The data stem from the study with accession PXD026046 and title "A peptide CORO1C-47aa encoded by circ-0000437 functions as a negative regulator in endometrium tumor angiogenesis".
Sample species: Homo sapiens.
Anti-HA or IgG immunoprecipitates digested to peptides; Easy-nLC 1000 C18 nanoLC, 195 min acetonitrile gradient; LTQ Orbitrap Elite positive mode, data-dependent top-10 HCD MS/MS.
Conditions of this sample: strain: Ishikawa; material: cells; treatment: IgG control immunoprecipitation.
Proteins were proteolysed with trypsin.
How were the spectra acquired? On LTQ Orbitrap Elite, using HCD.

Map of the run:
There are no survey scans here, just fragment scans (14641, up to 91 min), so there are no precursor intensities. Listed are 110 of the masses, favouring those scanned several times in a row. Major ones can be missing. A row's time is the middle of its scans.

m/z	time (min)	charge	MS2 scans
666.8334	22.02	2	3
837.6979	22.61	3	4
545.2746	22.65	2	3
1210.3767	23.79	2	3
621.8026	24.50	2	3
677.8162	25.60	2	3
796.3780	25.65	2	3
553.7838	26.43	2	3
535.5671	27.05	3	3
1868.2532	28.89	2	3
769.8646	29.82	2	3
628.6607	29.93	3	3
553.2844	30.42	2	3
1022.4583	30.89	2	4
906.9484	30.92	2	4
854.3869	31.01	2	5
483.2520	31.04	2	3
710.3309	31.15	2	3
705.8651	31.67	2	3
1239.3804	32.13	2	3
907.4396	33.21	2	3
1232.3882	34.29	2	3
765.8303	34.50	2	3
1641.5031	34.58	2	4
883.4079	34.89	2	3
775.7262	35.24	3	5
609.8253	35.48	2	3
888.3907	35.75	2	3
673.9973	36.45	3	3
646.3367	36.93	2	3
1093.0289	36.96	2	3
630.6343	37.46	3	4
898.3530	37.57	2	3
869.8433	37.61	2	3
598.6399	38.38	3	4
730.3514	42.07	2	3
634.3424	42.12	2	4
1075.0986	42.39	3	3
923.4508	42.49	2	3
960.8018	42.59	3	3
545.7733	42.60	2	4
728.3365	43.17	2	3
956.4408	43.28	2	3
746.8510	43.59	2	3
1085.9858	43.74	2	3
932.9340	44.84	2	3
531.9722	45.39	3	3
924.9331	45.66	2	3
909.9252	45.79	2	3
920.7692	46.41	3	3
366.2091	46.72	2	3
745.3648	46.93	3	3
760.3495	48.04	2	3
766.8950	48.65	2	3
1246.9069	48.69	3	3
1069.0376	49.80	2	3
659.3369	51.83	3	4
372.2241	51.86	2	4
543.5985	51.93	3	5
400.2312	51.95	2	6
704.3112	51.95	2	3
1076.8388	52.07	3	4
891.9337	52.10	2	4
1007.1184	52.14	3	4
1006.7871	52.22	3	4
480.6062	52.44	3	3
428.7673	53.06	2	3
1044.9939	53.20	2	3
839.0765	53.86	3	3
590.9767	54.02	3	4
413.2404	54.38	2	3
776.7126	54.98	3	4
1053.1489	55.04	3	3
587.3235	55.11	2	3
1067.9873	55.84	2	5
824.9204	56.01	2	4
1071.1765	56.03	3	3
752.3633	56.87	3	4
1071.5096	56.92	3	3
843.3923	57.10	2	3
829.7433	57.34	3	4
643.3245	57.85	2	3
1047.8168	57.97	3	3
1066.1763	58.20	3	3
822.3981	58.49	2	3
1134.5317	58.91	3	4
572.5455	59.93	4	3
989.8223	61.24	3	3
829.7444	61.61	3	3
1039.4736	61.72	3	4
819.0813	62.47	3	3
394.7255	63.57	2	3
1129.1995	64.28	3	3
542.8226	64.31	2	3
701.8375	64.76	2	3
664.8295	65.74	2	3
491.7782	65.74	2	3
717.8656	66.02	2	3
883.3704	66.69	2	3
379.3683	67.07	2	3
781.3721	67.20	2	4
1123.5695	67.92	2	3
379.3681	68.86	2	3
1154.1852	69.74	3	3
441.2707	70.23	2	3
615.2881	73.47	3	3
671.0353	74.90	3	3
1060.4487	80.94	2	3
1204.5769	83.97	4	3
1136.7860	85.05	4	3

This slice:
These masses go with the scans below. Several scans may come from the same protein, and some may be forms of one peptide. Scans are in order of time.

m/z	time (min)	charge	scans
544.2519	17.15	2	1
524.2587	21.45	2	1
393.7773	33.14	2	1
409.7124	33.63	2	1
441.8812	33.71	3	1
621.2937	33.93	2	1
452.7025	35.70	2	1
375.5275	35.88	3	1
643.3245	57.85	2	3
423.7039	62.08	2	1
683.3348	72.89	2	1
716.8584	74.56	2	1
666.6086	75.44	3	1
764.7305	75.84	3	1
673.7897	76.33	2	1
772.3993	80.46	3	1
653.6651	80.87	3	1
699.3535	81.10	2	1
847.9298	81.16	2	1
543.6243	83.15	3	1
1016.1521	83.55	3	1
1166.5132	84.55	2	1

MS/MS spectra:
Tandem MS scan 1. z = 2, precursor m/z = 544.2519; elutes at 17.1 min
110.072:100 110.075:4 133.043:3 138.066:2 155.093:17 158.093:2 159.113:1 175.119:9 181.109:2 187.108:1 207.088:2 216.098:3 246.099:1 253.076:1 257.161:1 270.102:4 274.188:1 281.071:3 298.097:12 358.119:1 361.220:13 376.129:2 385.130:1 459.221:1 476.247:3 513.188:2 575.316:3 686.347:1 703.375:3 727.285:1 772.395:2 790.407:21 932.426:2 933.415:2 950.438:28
Putative peptide: HC(cam)SQVDSVR
How sure: high, 99%
Protein: Src substrate cortactin (CTTN, Q14247)
Fragment matches: 175.12 [y1]; 274.19 [y2]; 361.22 [y3]; 476.25 [y4]; 575.32 [y5]; 703.38 [y6]; 790.41 [y7]; 950.44 [y8]; 298.10 [b2]; 385.13 [b3]; 513.19 [b4]; 727.29 [b6]; 158.09 [y1-NH3]; 257.16 [y2-NH3]; 459.22 [y4-NH3]; 686.35 [y6-NH3]; 772.40 [y7-H2O]; 932.43 [y8-H2O]; 933.42 [y8-NH3]; 270.10 [a2]; 159.11 [internal SV-CO]; 187.11 [internal SV]; 216.10 [internal SQ]; 358.12 [internal C(cam)SQ-H2O]; 376.13 [internal C(cam)SQ]; 110.07 [imm(H)]; 133.04 [imm(C(cam))]

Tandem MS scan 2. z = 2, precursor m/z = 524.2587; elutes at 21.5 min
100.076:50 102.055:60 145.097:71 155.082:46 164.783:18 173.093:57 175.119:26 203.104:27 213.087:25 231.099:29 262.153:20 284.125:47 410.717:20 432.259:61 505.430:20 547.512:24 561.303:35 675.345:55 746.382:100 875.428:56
Putative peptide: ATEANEGLSR
How sure: high, 99%
Protein: Myosin-10 (MYH10, P35580)
Fragment matches: 175.12 [y1]; 262.15 [y2]; 432.26 [y4]; 561.30 [y5]; 675.35 [y6]; 746.38 [y7]; 875.43 [y8]; 173.09 [b2]; 155.08 [b2-H2O]; 284.13 [b3-H2O]; 145.10 [a2]; 203.10 [internal TE-CO]; 213.09 [internal TE-H2O]; 231.10 [internal TE]; 102.06 [imm(E)]

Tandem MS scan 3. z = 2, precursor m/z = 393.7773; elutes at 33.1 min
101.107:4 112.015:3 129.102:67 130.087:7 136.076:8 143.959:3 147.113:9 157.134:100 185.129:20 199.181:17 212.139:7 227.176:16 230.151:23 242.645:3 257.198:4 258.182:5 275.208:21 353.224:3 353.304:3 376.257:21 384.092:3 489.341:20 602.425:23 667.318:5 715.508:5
Putative peptide: ALLLTKK
How sure: high, 99%
Protein: Prolyl 4-hydroxylase subunit alpha-1 (P4HA1, P13674)
Fragment matches: 147.11 [y1]; 275.21 [y2]; 376.26 [y3]; 489.34 [y4]; 602.43 [y5]; 715.51 [y6]; 185.13 [b2]; 129.10 [y1-H2O]; 130.09 [y1-NH3]; 257.20 [y2-H2O]; 258.18 [y2-NH3]; 157.13 [a2]; 199.18 [internal LL-CO]; 212.14 [internal TK-H2O]; 227.18 [internal LL]; 230.15 [internal TK]; 101.11 [imm(K)]

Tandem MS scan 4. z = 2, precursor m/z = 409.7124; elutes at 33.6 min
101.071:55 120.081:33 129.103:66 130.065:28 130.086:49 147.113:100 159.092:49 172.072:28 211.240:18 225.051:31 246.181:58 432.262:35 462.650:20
Putative peptide: NGSQWVK
How sure: fairly high, 95%
Protein: Actin-related protein 2/3 complex subunit 1A (ARPC1A, Q92747)
Fragment matches: 147.11 [y1]; 246.18 [y2]; 432.26 [y3]; 172.07 [b2]; 129.10 [y1-H2O]; 130.09 [y1-NH3]; 101.07 [imm(Q)]; 159.09 [imm(W)]

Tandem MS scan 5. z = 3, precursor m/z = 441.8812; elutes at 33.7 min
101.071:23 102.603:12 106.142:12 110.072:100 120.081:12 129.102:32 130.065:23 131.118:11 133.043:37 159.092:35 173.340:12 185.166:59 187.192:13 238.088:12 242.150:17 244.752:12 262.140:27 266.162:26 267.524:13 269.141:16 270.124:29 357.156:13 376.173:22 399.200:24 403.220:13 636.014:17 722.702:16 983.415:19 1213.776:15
Putative peptide: no peptide assigned

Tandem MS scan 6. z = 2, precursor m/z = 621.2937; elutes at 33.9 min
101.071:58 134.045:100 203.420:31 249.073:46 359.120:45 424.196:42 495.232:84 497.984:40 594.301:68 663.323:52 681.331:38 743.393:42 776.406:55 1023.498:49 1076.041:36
Putative peptide: ASAGHAVSIAQDD
How sure: high, 99%
Protein: Src substrate cortactin (CTTN, Q14247)
Fragment matches: 134.05 [y1]; 249.07 [y2]; 424.20 [b5]; 495.23 [b6]; 594.30 [b7]; 681.33 [b8]; 359.12 [y3-H2O]; 663.32 [b8-H2O]; 776.41 [b9-H2O]; 101.07 [imm(Q)]

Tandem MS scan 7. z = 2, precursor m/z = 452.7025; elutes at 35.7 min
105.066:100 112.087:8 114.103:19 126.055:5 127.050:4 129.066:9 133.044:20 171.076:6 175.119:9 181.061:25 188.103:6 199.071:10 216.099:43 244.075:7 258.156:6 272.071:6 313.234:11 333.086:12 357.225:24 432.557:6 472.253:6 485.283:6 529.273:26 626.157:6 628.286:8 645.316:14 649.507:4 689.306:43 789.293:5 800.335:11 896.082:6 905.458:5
Putative peptide: QSC(cam)PAGER
How sure: fairly high, 85%
Protein: IgGFc-binding protein (FCGBP, Q9Y6R7)
Fragment matches: 175.12 [y1]; 529.27 [y5]; 689.31 [y6]; 216.10 [b2]; 199.07 [b2-NH3]; 188.10 [a2]; 112.09 [imm(R-NH3)]; 133.04 [imm(C(cam))]

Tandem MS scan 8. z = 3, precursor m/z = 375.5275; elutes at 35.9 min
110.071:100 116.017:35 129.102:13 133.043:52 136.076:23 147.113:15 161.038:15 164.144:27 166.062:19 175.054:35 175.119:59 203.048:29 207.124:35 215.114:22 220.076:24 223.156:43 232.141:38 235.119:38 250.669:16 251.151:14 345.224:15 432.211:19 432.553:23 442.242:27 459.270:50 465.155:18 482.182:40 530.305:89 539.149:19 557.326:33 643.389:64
Putative peptide: C(cam)SPHIANIGR
How sure: high, 99%
Protein: F-actin-capping protein subunit beta (CAPZB, P47756)
Fragment matches: 175.12 [y1]; 232.14 [y2]; 345.22 [y3]; 459.27 [y4]; 530.31 [y5]; 643.39 [y6]; 482.18 [b4]; 215.11 [y2-NH3]; 442.24 [y4-NH3]; 133.04 [a1]; 220.08 [a2]; 207.12 [internal PH-CO]; 223.16 [internal HI-CO]; 235.12 [internal PH]; 251.15 [internal HI]; 110.07 [imm(H)]

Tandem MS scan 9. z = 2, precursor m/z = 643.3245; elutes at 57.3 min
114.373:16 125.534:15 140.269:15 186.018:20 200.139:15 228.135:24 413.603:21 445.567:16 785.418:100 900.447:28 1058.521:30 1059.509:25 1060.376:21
Putative peptide: LNGTDPE(cam)DVIR
How sure: very low, 20%
Other possibilities: LNGTDPED(cam)VIR [very low, 15%]
Too few site-determining ions to place the modification firmly.
Protein: Myosin regulatory light chain 12A (MYL12A, P19105) (or a close relative), if the peptide is right
Fragment matches for the leading candidate: 785.42 [y6]; 900.45 [y7]; 1058.52 [y9]; 228.14 [b2]; 200.14 [a2]

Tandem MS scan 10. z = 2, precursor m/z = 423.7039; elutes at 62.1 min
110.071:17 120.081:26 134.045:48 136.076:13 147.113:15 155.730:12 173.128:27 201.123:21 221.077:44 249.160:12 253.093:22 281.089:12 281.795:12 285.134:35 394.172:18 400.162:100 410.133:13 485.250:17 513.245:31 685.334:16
Putative peptide: FHDIISD
How sure: high, 98%
Protein: Prolyl 4-hydroxylase subunit alpha-1 (P4HA1, P13674)
Fragment matches: 134.05 [y1]; 221.08 [y2]; 285.13 [b2]; 400.16 [b3]; 513.25 [b4]; 485.25 [a4]; 173.13 [internal IS-CO]; 201.12 [internal IS]; 253.09 [internal HD]; 110.07 [imm(H)]; 120.08 [imm(F)]

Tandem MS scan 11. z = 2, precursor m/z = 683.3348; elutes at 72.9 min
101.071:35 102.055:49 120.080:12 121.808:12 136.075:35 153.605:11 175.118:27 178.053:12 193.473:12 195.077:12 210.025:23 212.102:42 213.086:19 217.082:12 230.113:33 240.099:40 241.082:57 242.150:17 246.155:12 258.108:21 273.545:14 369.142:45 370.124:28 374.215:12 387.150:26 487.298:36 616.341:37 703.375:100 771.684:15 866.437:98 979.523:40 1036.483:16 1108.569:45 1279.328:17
Putative peptide: QEELYSELQAR
How sure: high, 99%
Protein: Plectin (PLEC, Q15149)
Fragment matches: 175.12 [y1]; 246.16 [y2]; 374.22 [y3]; 487.30 [y4]; 616.34 [y5]; 703.38 [y6]; 866.44 [y7]; 979.52 [y8]; 1108.57 [y9]; 258.11 [b2]; 387.15 [b3]; 240.10 [b2-H2O]; 241.08 [b2-NH3]; 369.14 [b3-H2O]; 370.12 [b3-NH3]; 101.07 [a1]; 230.11 [a2]; 217.08 [internal SE]; 242.15 [internal LQ]; 102.06 [imm(E)]; 136.08 [imm(Y)]

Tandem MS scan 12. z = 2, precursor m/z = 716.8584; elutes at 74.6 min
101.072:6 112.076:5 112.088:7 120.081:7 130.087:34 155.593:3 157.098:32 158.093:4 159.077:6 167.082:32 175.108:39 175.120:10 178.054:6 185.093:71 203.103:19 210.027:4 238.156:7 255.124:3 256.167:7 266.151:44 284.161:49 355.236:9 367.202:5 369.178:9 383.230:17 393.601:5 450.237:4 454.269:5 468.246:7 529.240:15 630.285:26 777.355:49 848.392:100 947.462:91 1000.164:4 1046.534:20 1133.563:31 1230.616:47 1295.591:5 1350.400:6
Putative peptide: TTPSVVAFTAD(-h2o)GER
How sure: medium, 70%
Other possibilities: TTPSVVAFTADGE(-h2o)R [very low, 15%]
Too few site-determining ions to place the modification firmly.
Protein: Stress-70 protein, mitochondrial (HSPA9, P38646)
Fragment matches for the leading candidate: 175.12 [y1]; 529.24 [y5]; 630.29 [y6]; 777.36 [y7]; 848.39 [y8]; 947.46 [y9]; 1046.53 [y10]; 1133.56 [y11]; 1230.62 [y12]; 203.10 [b2]; 158.09 [y1-NH3]; 185.09 [b2-H2O]; 369.18 [b4-H2O]; 468.25 [b5-H2O]; 175.11 [a2]; 266.15 [internal PSV-H2O]; 284.16 [internal PSV]; 383.23 [internal PSVV]; 454.27 [internal PSVVA]; 112.09 [imm(R-NH3)]; 120.08 [imm(F)]

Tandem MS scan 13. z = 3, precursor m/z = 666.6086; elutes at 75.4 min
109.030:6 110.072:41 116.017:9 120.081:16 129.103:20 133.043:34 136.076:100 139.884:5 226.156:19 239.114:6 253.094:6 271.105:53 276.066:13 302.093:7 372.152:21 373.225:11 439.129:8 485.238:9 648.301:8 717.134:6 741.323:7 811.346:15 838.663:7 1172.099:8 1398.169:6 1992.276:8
Putative peptide: PKFYC(cam)DYC(cam)DTYLTHD
How sure: high, 99%
Protein: U1 small nuclear ribonucleoprotein C (SNRPC, P09234)
Fragment matches: 271.11 [y2]; 372.15 [y3]; 485.24 [y4]; 648.30 [y5]; 226.16 [b2]; 373.23 [b3]; 811.35 [b6]; 253.09 [y2-H2O]; 239.11 [internal TH]; 276.07 [internal C(cam)D]; 439.13 [internal YC(cam)D]; 110.07 [imm(H)]; 120.08 [imm(F)]; 133.04 [imm(C(cam))]; 136.08 [imm(Y)]

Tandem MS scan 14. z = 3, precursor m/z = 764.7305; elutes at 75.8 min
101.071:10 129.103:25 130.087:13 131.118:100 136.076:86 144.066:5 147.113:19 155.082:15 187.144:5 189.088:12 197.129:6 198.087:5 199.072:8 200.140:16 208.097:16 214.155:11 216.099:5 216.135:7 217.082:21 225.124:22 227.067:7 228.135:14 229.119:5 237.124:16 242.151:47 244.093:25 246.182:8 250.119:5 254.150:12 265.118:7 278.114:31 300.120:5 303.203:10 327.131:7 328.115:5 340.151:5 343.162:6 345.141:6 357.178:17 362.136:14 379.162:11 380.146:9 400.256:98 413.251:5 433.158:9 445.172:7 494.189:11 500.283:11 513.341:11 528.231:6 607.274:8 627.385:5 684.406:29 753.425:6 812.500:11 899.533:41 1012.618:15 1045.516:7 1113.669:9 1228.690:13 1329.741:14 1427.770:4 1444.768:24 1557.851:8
Putative peptide: LQDTYNLDTDTISKGNLPGVK
How sure: high, 99%
Protein: Prolyl 4-hydroxylase subunit alpha-1 (P4HA1, P13674)
Fragment matches: 147.11 [y1]; 246.18 [y2]; 303.20 [y3]; 400.26 [y4]; 513.34 [y5]; 627.39 [y6]; 684.41 [y7]; 812.50 [y8]; 899.53 [y9]; 1012.62 [y10]; 1113.67 [y11]; 1228.69 [y12]; 1329.74 [y13]; 1444.77 [y14]; 1557.85 [y15]; 242.15 [b2]; 357.18 [b3]; 129.10 [y1-H2O]; 130.09 [y1-NH3]; 225.12 [b2-NH3]; 340.15 [b3-NH3]; 214.16 [a2]; 155.08 [internal PG]; 189.09 [internal DT-CO]; 199.07 [internal DT-H2O]; 200.14 [internal NL-CO]; 216.10 [internal QD-CO]; 216.14 [internal SK]; 217.08 [internal DT]; 228.14 [internal NL]; 229.12 [internal LD]; 237.12 [internal TY-CO]; 244.09 [internal QD]; 250.12 [internal YN-CO]; 254.15 [internal PGV]; 265.12 [internal TY]; 278.11 [internal YN]; 327.13 [internal QDT-H2O]; 343.16 [internal NLD]; 345.14 [internal QDT]; 362.14 [internal DTY-H2O]; 379.16 [internal TYN]; 380.15 [internal DTY]; 413.25 [internal KGNL]; 433.16 [internal DTDT]; 494.19 [internal DTYN]; 101.07 [imm(Q)]; 136.08 [imm(Y)]

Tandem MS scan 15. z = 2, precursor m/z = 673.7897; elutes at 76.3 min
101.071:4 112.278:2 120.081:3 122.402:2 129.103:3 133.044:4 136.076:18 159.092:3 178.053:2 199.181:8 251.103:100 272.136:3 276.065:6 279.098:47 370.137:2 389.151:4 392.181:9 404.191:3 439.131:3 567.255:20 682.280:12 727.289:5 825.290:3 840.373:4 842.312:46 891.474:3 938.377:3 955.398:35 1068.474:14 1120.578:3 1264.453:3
Putative peptide: DYLLC(cam)DYNRD
How sure: high, 99%
Protein: F-actin-capping protein subunit beta (CAPZB, P47756)
Fragment matches: 404.19 [y3]; 567.26 [y4]; 682.28 [y5]; 842.31 [y6]; 955.40 [y7]; 1068.47 [y8]; 279.10 [b2]; 392.18 [b3]; 272.14 [y2-H2O]; 825.29 [y6-NH3]; 938.38 [y7-NH3]; 251.10 [a2]; 276.07 [internal C(cam)D]; 389.15 [internal LC(cam)D]; 439.13 [internal C(cam)DY]; 133.04 [imm(C(cam))]; 136.08 [imm(Y)]

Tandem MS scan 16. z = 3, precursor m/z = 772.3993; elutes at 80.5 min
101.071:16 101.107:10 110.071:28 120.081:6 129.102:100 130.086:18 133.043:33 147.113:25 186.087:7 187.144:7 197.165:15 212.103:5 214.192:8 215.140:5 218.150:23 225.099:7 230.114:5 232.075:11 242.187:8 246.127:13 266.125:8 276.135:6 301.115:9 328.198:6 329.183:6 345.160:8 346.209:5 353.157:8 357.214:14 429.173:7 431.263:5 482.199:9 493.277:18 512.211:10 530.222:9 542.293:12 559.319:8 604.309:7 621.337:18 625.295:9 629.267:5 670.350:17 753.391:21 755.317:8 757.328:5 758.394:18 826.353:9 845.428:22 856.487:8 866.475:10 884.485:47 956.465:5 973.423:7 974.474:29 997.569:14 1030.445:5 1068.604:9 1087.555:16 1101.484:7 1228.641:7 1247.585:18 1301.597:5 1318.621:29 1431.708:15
Putative peptide: KIDGQQTIIAC(cam)IESHQFQAK
How sure: high, 99%
Protein: F-actin-capping protein subunit alpha-2 (CAPZA2, P47755)
Fragment matches: 147.11 [y1]; 218.15 [y2]; 346.21 [y3]; 493.28 [y4]; 621.34 [y5]; 758.39 [y6]; 845.43 [y7]; 974.47 [y8]; 1087.56 [y9]; 1247.59 [y10]; 1318.62 [y11]; 1431.71 [y12]; 242.19 [b2]; 357.21 [b3]; 542.29 [b5]; 670.35 [b6]; 884.49 [b8]; 997.57 [b9]; 1068.60 [b10]; 1228.64 [b11]; 129.10 [y1-H2O]; 130.09 [y1-NH3]; 328.20 [y3-H2O]; 329.18 [y3-NH3]; 604.31 [y5-NH3]; 956.47 [y8-H2O]; 1301.60 [y11-NH3]; 753.39 [b7-H2O]; 866.48 [b8-H2O]; 101.11 [a1]; 214.19 [a2]; 856.49 [a8]; 186.09 [internal GQ]; 187.14 [internal TI-CO]; 212.10 [internal QT-H2O]; 215.14 [internal TI]; 225.10 [internal SH]; 230.11 [internal QT]; 232.08 [internal AC(cam)]; 266.13 [internal HQ]; 276.14 [internal QF]; 301.12 [internal DGQ]; 345.16 [internal IAC(cam)]; 353.16 [internal SHQ]; 429.17 [internal DGQQ]; 482.20 [internal ESHQ]; 101.07 [imm(Q)]; 110.07 [imm(H)]; 120.08 [imm(F)]; 133.04 [imm(C(cam))]

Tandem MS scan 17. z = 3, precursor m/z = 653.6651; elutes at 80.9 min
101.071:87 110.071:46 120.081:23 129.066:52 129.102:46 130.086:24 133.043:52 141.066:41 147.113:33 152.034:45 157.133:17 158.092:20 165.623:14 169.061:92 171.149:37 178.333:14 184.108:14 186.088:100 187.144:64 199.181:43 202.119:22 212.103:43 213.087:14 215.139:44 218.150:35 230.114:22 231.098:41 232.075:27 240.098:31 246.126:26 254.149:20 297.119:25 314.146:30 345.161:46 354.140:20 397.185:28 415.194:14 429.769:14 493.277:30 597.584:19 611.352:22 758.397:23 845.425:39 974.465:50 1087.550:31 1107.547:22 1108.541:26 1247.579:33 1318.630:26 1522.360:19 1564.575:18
Relative to scan 16, the neutral mass is about 356.20 Da lighter. The peaks in common include scan 16's y2, y4, y6, y7, y8, y9, y10 and y11. Shifted by that mass: scan 16's b5 to 186.09 (b2 here), b6 to 314.15 (b3 here).
Putative peptide: GQQTIIAC(cam)IESHQFQAK
How sure: high, 99%
Protein: F-actin-capping protein subunit alpha-2 (CAPZA2, P47755)
Fragment matches: 147.11 [y1]; 218.15 [y2]; 493.28 [y4]; 758.40 [y6]; 845.43 [y7]; 974.47 [y8]; 1087.55 [y9]; 1247.58 [y10]; 1318.63 [y11]; 186.09 [b2]; 314.15 [b3]; 415.19 [b4]; 129.10 [y1-H2O]; 130.09 [y1-NH3]; 169.06 [b2-NH3]; 297.12 [b3-NH3]; 397.19 [b4-H2O]; 158.09 [a2]; 187.14 [internal TI-CO]; 202.12 [internal QT-CO]; 212.10 [internal QT-H2O]; 215.14 [internal TI]; 230.11 [internal QT]; 232.08 [internal AC(cam)]; 345.16 [internal IAC(cam)]; 354.14 [internal ESH]; 101.07 [imm(Q)]; 110.07 [imm(H)]; 120.08 [imm(F)]; 133.04 [imm(C(cam))]

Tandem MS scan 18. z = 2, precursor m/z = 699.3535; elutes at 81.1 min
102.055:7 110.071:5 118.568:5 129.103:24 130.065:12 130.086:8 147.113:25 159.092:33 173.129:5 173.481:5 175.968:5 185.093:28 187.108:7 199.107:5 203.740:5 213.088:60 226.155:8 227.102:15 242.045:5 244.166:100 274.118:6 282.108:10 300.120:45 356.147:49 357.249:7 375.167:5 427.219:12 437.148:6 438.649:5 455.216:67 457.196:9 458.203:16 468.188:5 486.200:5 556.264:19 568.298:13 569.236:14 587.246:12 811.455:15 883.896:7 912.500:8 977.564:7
Putative peptide: PDSWTPEEVIPK
How sure: high, 99%
Protein: Prolyl 3-hydroxylase 1 (P3H1, Q32P28)
Fragment matches: 147.11 [y1]; 244.17 [y2]; 357.25 [y3]; 811.46 [y7]; 912.50 [y8]; 213.09 [b2]; 300.12 [b3]; 486.20 [b4]; 587.25 [b5]; 129.10 [y1-H2O]; 130.09 [y1-NH3]; 226.16 [y2-H2O]; 282.11 [b3-H2O]; 468.19 [b4-H2O]; 569.24 [b5-H2O]; 185.09 [a2]; 458.20 [a4]; 199.11 [internal TP]; 227.10 [internal PE]; 274.12 [internal SW]; 356.15 [internal PEE]; 375.17 [internal SWT]; 455.22 [internal PEEV]; 457.20 [internal TPEE]; 568.30 [internal PEEVI]; 102.06 [imm(E)]; 159.09 [imm(W)]

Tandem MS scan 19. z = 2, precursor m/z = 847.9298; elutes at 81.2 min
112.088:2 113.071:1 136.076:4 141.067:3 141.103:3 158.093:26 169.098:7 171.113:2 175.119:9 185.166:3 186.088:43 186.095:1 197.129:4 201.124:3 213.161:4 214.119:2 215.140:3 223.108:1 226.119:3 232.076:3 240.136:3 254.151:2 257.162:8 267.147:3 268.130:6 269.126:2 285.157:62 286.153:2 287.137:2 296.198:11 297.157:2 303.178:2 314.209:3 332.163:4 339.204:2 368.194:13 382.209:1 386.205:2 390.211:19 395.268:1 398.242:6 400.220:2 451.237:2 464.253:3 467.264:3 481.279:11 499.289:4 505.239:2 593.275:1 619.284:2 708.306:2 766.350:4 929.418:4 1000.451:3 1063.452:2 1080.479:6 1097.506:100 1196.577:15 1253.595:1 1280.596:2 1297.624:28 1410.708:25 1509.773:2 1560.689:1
Putative peptide: NAVITVPAYFNDSQR
How sure: high, 99%
Protein: Stress-70 protein, mitochondrial (HSPA9, P38646) (or a close relative)
Fragment matches: 175.12 [y1]; 303.18 [y2]; 390.21 [y3]; 505.24 [y4]; 619.28 [y5]; 766.35 [y6]; 929.42 [y7]; 1000.45 [y8]; 1097.51 [y9]; 1196.58 [y10]; 1297.62 [y11]; 1410.71 [y12]; 1509.77 [y13]; 186.09 [b2]; 285.16 [b3]; 398.24 [b4]; 499.29 [b5]; 286.15 [y2-NH3]; 1080.48 [y9-NH3]; 1280.60 [y11-NH3]; 267.15 [b3-H2O]; 268.13 [b3-NH3]; 481.28 [b5-H2O]; 158.09 [a2]; 257.16 [a3]; 141.10 [internal PA-CO]; 169.10 [internal PA]; 171.11 [internal AV]; 185.17 [internal VI-CO]; 197.13 [internal VP]; 201.12 [internal TV]; 213.16 [internal VI]; 215.14 [internal IT]; 296.20 [internal VIT-H2O]; 314.21 [internal VIT]; 332.16 [internal PAY]; 593.28 [internal PAYFN]; 708.31 [internal PAYFND]; 112.09 [imm(R-NH3)]; 136.08 [imm(Y)]

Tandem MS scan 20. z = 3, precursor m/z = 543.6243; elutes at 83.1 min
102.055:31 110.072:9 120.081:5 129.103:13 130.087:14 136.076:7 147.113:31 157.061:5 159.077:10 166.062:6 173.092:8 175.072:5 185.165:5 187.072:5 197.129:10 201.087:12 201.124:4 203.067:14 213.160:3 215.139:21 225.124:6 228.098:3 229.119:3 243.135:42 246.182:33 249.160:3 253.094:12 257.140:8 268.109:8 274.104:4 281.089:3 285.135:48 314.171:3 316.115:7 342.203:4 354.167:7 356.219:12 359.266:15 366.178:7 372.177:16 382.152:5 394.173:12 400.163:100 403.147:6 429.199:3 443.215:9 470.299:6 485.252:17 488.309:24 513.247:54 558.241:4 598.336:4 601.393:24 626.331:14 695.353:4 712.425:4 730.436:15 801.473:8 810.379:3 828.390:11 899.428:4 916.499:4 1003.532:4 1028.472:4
Compared with scan 10, the neutral mass is about 782.46 Da heavier. The peaks in common include that scan's b2, b3 and b4. Shifted by that mass: scan 10's y1 to 916.50 (y8 here), y2 to 1003.53 (y9 here).
Putative peptide: FHDIISDAEIEIVK
How sure: high, 99%
Protein: Prolyl 4-hydroxylase subunit alpha-1 (P4HA1, P13674)
Fragment matches: 147.11 [y1]; 246.18 [y2]; 359.27 [y3]; 488.31 [y4]; 601.39 [y5]; 730.44 [y6]; 801.47 [y7]; 916.50 [y8]; 1003.53 [y9]; 285.14 [b2]; 400.16 [b3]; 513.25 [b4]; 626.33 [b5]; 828.39 [b7]; 899.43 [b8]; 1028.47 [b9]; 129.10 [y1-H2O]; 130.09 [y1-NH3]; 470.30 [y4-H2O]; 712.43 [y6-H2O]; 382.15 [b3-H2O]; 695.35 [b6-H2O]; 810.38 [b7-H2O]; 257.14 [a2]; 485.25 [a4]; 598.34 [a5]; 159.08 [internal DA-CO]; 173.09 [internal AE-CO]; 175.07 [internal SD-CO]; 185.17 [internal IV-CO]; 187.07 [internal DA]; 201.09 [internal AE]; 201.12 [internal IS]; 203.07 [internal SD]; 213.16 [internal IV]; 215.14 [internal EI-CO]; 225.12 [internal EI-H2O]; 229.12 [internal DI]; 243.14 [internal EI]; 253.09 [internal HD]; 274.10 [internal SDA]; 314.17 [internal AEI]; 316.12 [internal DAE]; 342.20 [internal DII]; 354.17 [internal EIE-H2O]; 356.22 [internal IEI]; 366.18 [internal HDI]; 372.18 [internal EIE]; 403.15 [internal SDAE]; 429.20 [internal DAEI]; 443.22 [internal AEIE]; 102.06 [imm(E)]; 110.07 [imm(H)]; 120.08 [imm(F)]

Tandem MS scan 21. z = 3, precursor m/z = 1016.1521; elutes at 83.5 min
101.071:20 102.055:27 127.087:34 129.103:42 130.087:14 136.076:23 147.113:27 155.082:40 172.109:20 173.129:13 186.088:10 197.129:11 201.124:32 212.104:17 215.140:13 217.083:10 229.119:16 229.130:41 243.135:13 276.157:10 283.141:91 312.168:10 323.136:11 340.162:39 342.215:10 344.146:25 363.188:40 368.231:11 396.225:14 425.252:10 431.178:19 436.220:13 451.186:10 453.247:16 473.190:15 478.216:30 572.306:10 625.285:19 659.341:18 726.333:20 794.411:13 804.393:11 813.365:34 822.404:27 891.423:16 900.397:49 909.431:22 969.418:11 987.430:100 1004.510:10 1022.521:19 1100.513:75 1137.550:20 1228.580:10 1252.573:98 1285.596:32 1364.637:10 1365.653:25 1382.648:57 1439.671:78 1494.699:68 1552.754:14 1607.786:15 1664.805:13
Putative peptide: KISENSYSLDDLEIGPGQLSSSTFDSEK
How sure: high, 99%
Protein: LIM domain and actin-binding protein 1 (LIMA1, Q9UHB6)
Fragment matches: 147.11 [y1]; 276.16 [y2]; 363.19 [y3]; 478.22 [y4]; 625.29 [y5]; 726.33 [y6]; 813.37 [y7]; 900.40 [y8]; 987.43 [y9]; 1100.51 [y10]; 1228.58 [y11]; 1285.60 [y12]; 1382.65 [y13]; 1439.67 [y14]; 1552.75 [y15]; 572.31 [b5]; 659.34 [b6]; 822.40 [b7]; 909.43 [b8]; 1022.52 [b9]; 1137.55 [b10]; 1252.57 [b11]; 1365.65 [b12]; 1494.70 [b13]; 1607.79 [b14]; 804.39 [b14²⁺]; 1664.81 [b15]; 129.10 [y1-H2O]; 130.09 [y1-NH3]; 969.42 [y9-H2O]; 1364.64 [y13-H2O]; 891.42 [b8-H2O]; 1004.51 [b9-H2O]; 794.41 [a7]; 127.09 [internal GP-CO]; 155.08 [internal GP]; 173.13 [internal IS-CO]; 186.09 [internal GQ]; 201.12 [internal IS]; 212.10 [internal GPG]; 215.14 [internal LE-CO]; 217.08 [internal SE]; 229.12 [internal LD]; 243.14 [internal LE]; 283.14 [internal PGQ]; 340.16 [internal GPGQ]; 344.15 [internal LDD]; 396.23 [internal PGQL]; 431.18 [internal SLDD]; 451.19 [internal STFD]; 473.19 [internal DDLE]; 101.07 [imm(Q)]; 102.06 [imm(E)]; 136.08 [imm(Y)]

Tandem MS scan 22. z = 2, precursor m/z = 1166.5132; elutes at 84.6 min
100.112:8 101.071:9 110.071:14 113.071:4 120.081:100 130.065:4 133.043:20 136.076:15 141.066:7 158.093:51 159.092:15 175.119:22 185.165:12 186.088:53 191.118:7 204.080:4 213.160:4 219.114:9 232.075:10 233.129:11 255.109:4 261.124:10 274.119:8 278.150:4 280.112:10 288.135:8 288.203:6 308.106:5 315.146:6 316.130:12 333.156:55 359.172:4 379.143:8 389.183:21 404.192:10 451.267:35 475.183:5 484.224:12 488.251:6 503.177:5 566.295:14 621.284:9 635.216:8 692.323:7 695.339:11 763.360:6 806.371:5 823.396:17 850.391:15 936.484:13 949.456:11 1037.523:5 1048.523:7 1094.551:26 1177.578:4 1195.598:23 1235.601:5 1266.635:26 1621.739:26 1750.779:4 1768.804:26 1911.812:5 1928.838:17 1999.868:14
Putative peptide: NAFAC(cam)FD(-h2o)EEATGTIQEDYLR
How sure: medium, 65%
Other possibilities: NAFAC(cam)FDE(-h2o)EATGTIQEDYLR [very low, 10%]; NAFAC(cam)FDEE(-h2o)ATGTIQEDYLR [very low, 10%]
Too few site-determining ions to place the modification firmly.
Protein: Myosin regulatory light chain 12A (MYL12A, P19105) (or a close relative)
Fragment matches for the leading candidate: 175.12 [y1]; 288.20 [y2]; 451.27 [y3]; 566.30 [y4]; 695.34 [y5]; 823.40 [y6]; 936.48 [y7]; 1037.52 [y8]; 1094.55 [y9]; 1195.60 [y10]; 1266.64 [y11]; 1621.74 [y14]; 1768.80 [y15]; 1928.84 [y16]; 1999.87 [y17]; 186.09 [b2]; 333.16 [b3]; 404.19 [b4]; 806.37 [y6-NH3]; 1177.58 [y10-H2O]; 1911.81 [y16-NH3]; 315.15 [b3-H2O]; 316.13 [b3-NH3]; 158.09 [a2]; 191.12 [internal AF-CO]; 204.08 [internal AC(cam)-CO]; 219.11 [internal AF]; 232.08 [internal AC(cam)]; 280.11 [internal C(cam)F-CO]; 308.11 [internal C(cam)F]; 379.14 [internal FAC(cam)]; 503.18 [internal FD(-h2o)EE]; 101.07 [imm(Q)]; 120.08 [imm(F)]; 133.04 [imm(C(cam))]; 136.08 [imm(Y)]

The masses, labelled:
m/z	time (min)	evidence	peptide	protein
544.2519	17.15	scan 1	HC(cam)SQVDSVR	CTTN
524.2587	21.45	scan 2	ATEANEGLSR	MYH10
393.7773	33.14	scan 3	ALLLTKK	P4HA1
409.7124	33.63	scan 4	NGSQWVK	ARPC1A
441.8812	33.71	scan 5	unlabelled	-
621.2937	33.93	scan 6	ASAGHAVSIAQDD	CTTN
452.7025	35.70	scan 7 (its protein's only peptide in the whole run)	QSC(cam)PAGER	FCGBP (rests on one peptide)
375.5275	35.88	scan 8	C(cam)SPHIANIGR	CAPZB
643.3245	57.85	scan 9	LNGTDPE(cam)DVIR (only a guess)	MYL12A (or a close relative), if the peptide is right
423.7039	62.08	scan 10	FHDIISD	P4HA1
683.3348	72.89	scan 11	QEELYSELQAR	PLEC
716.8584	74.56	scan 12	TTPSVVAFTAD(-h2o)GER (site uncertain)	HSPA9
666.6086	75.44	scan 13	PKFYC(cam)DYC(cam)DTYLTHD	SNRPC
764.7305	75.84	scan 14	LQDTYNLDTDTISKGNLPGVK	P4HA1
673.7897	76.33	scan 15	DYLLC(cam)DYNRD	CAPZB
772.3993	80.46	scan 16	KIDGQQTIIAC(cam)IESHQFQAK	CAPZA2
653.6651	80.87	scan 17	GQQTIIAC(cam)IESHQFQAK	CAPZA2
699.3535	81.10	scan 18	PDSWTPEEVIPK	P3H1
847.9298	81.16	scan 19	NAVITVPAYFNDSQR	HSPA9 (or a close relative)
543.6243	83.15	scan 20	FHDIISDAEIEIVK	P4HA1
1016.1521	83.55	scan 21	KISENSYSLDDLEIGPGQLSSSTFDSEK	LIMA1
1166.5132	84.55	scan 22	NAFAC(cam)FD(-h2o)EEATGTIQEDYLR (site uncertain)	MYL12A (or a close relative)

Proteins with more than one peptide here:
- Scans 1 and 6: 2 peptides of Src substrate cortactin (CTTN, Q14247). These scans cover residues 4-16 and 111-119 of its 550 residues.
- Scans 3, 10, 14 and 20: 4 peptides of Prolyl 4-hydroxylase subunit alpha-1 (P4HA1, P13674). These scans cover residues 137-157, 224-230 and 340-353 of its 534 residues.
- Scans 8 and 15: 2 peptides of F-actin-capping protein subunit beta (CAPZB, P47756). These scans cover residues 58-67 and 206-215 of its 272 residues.
- Scans 12 and 19: 2 peptides of Stress-70 protein, mitochondrial (HSPA9, P38646). These scans cover residues 86-99 and 188-202 of its 679 residues. 1 of the peptides could also come from a close relative.
- Scans 16 and 17: 2 peptides of F-actin-capping protein subunit alpha-2 (CAPZA2, P47755). These scans cover residues 147-166 of its 286 residues.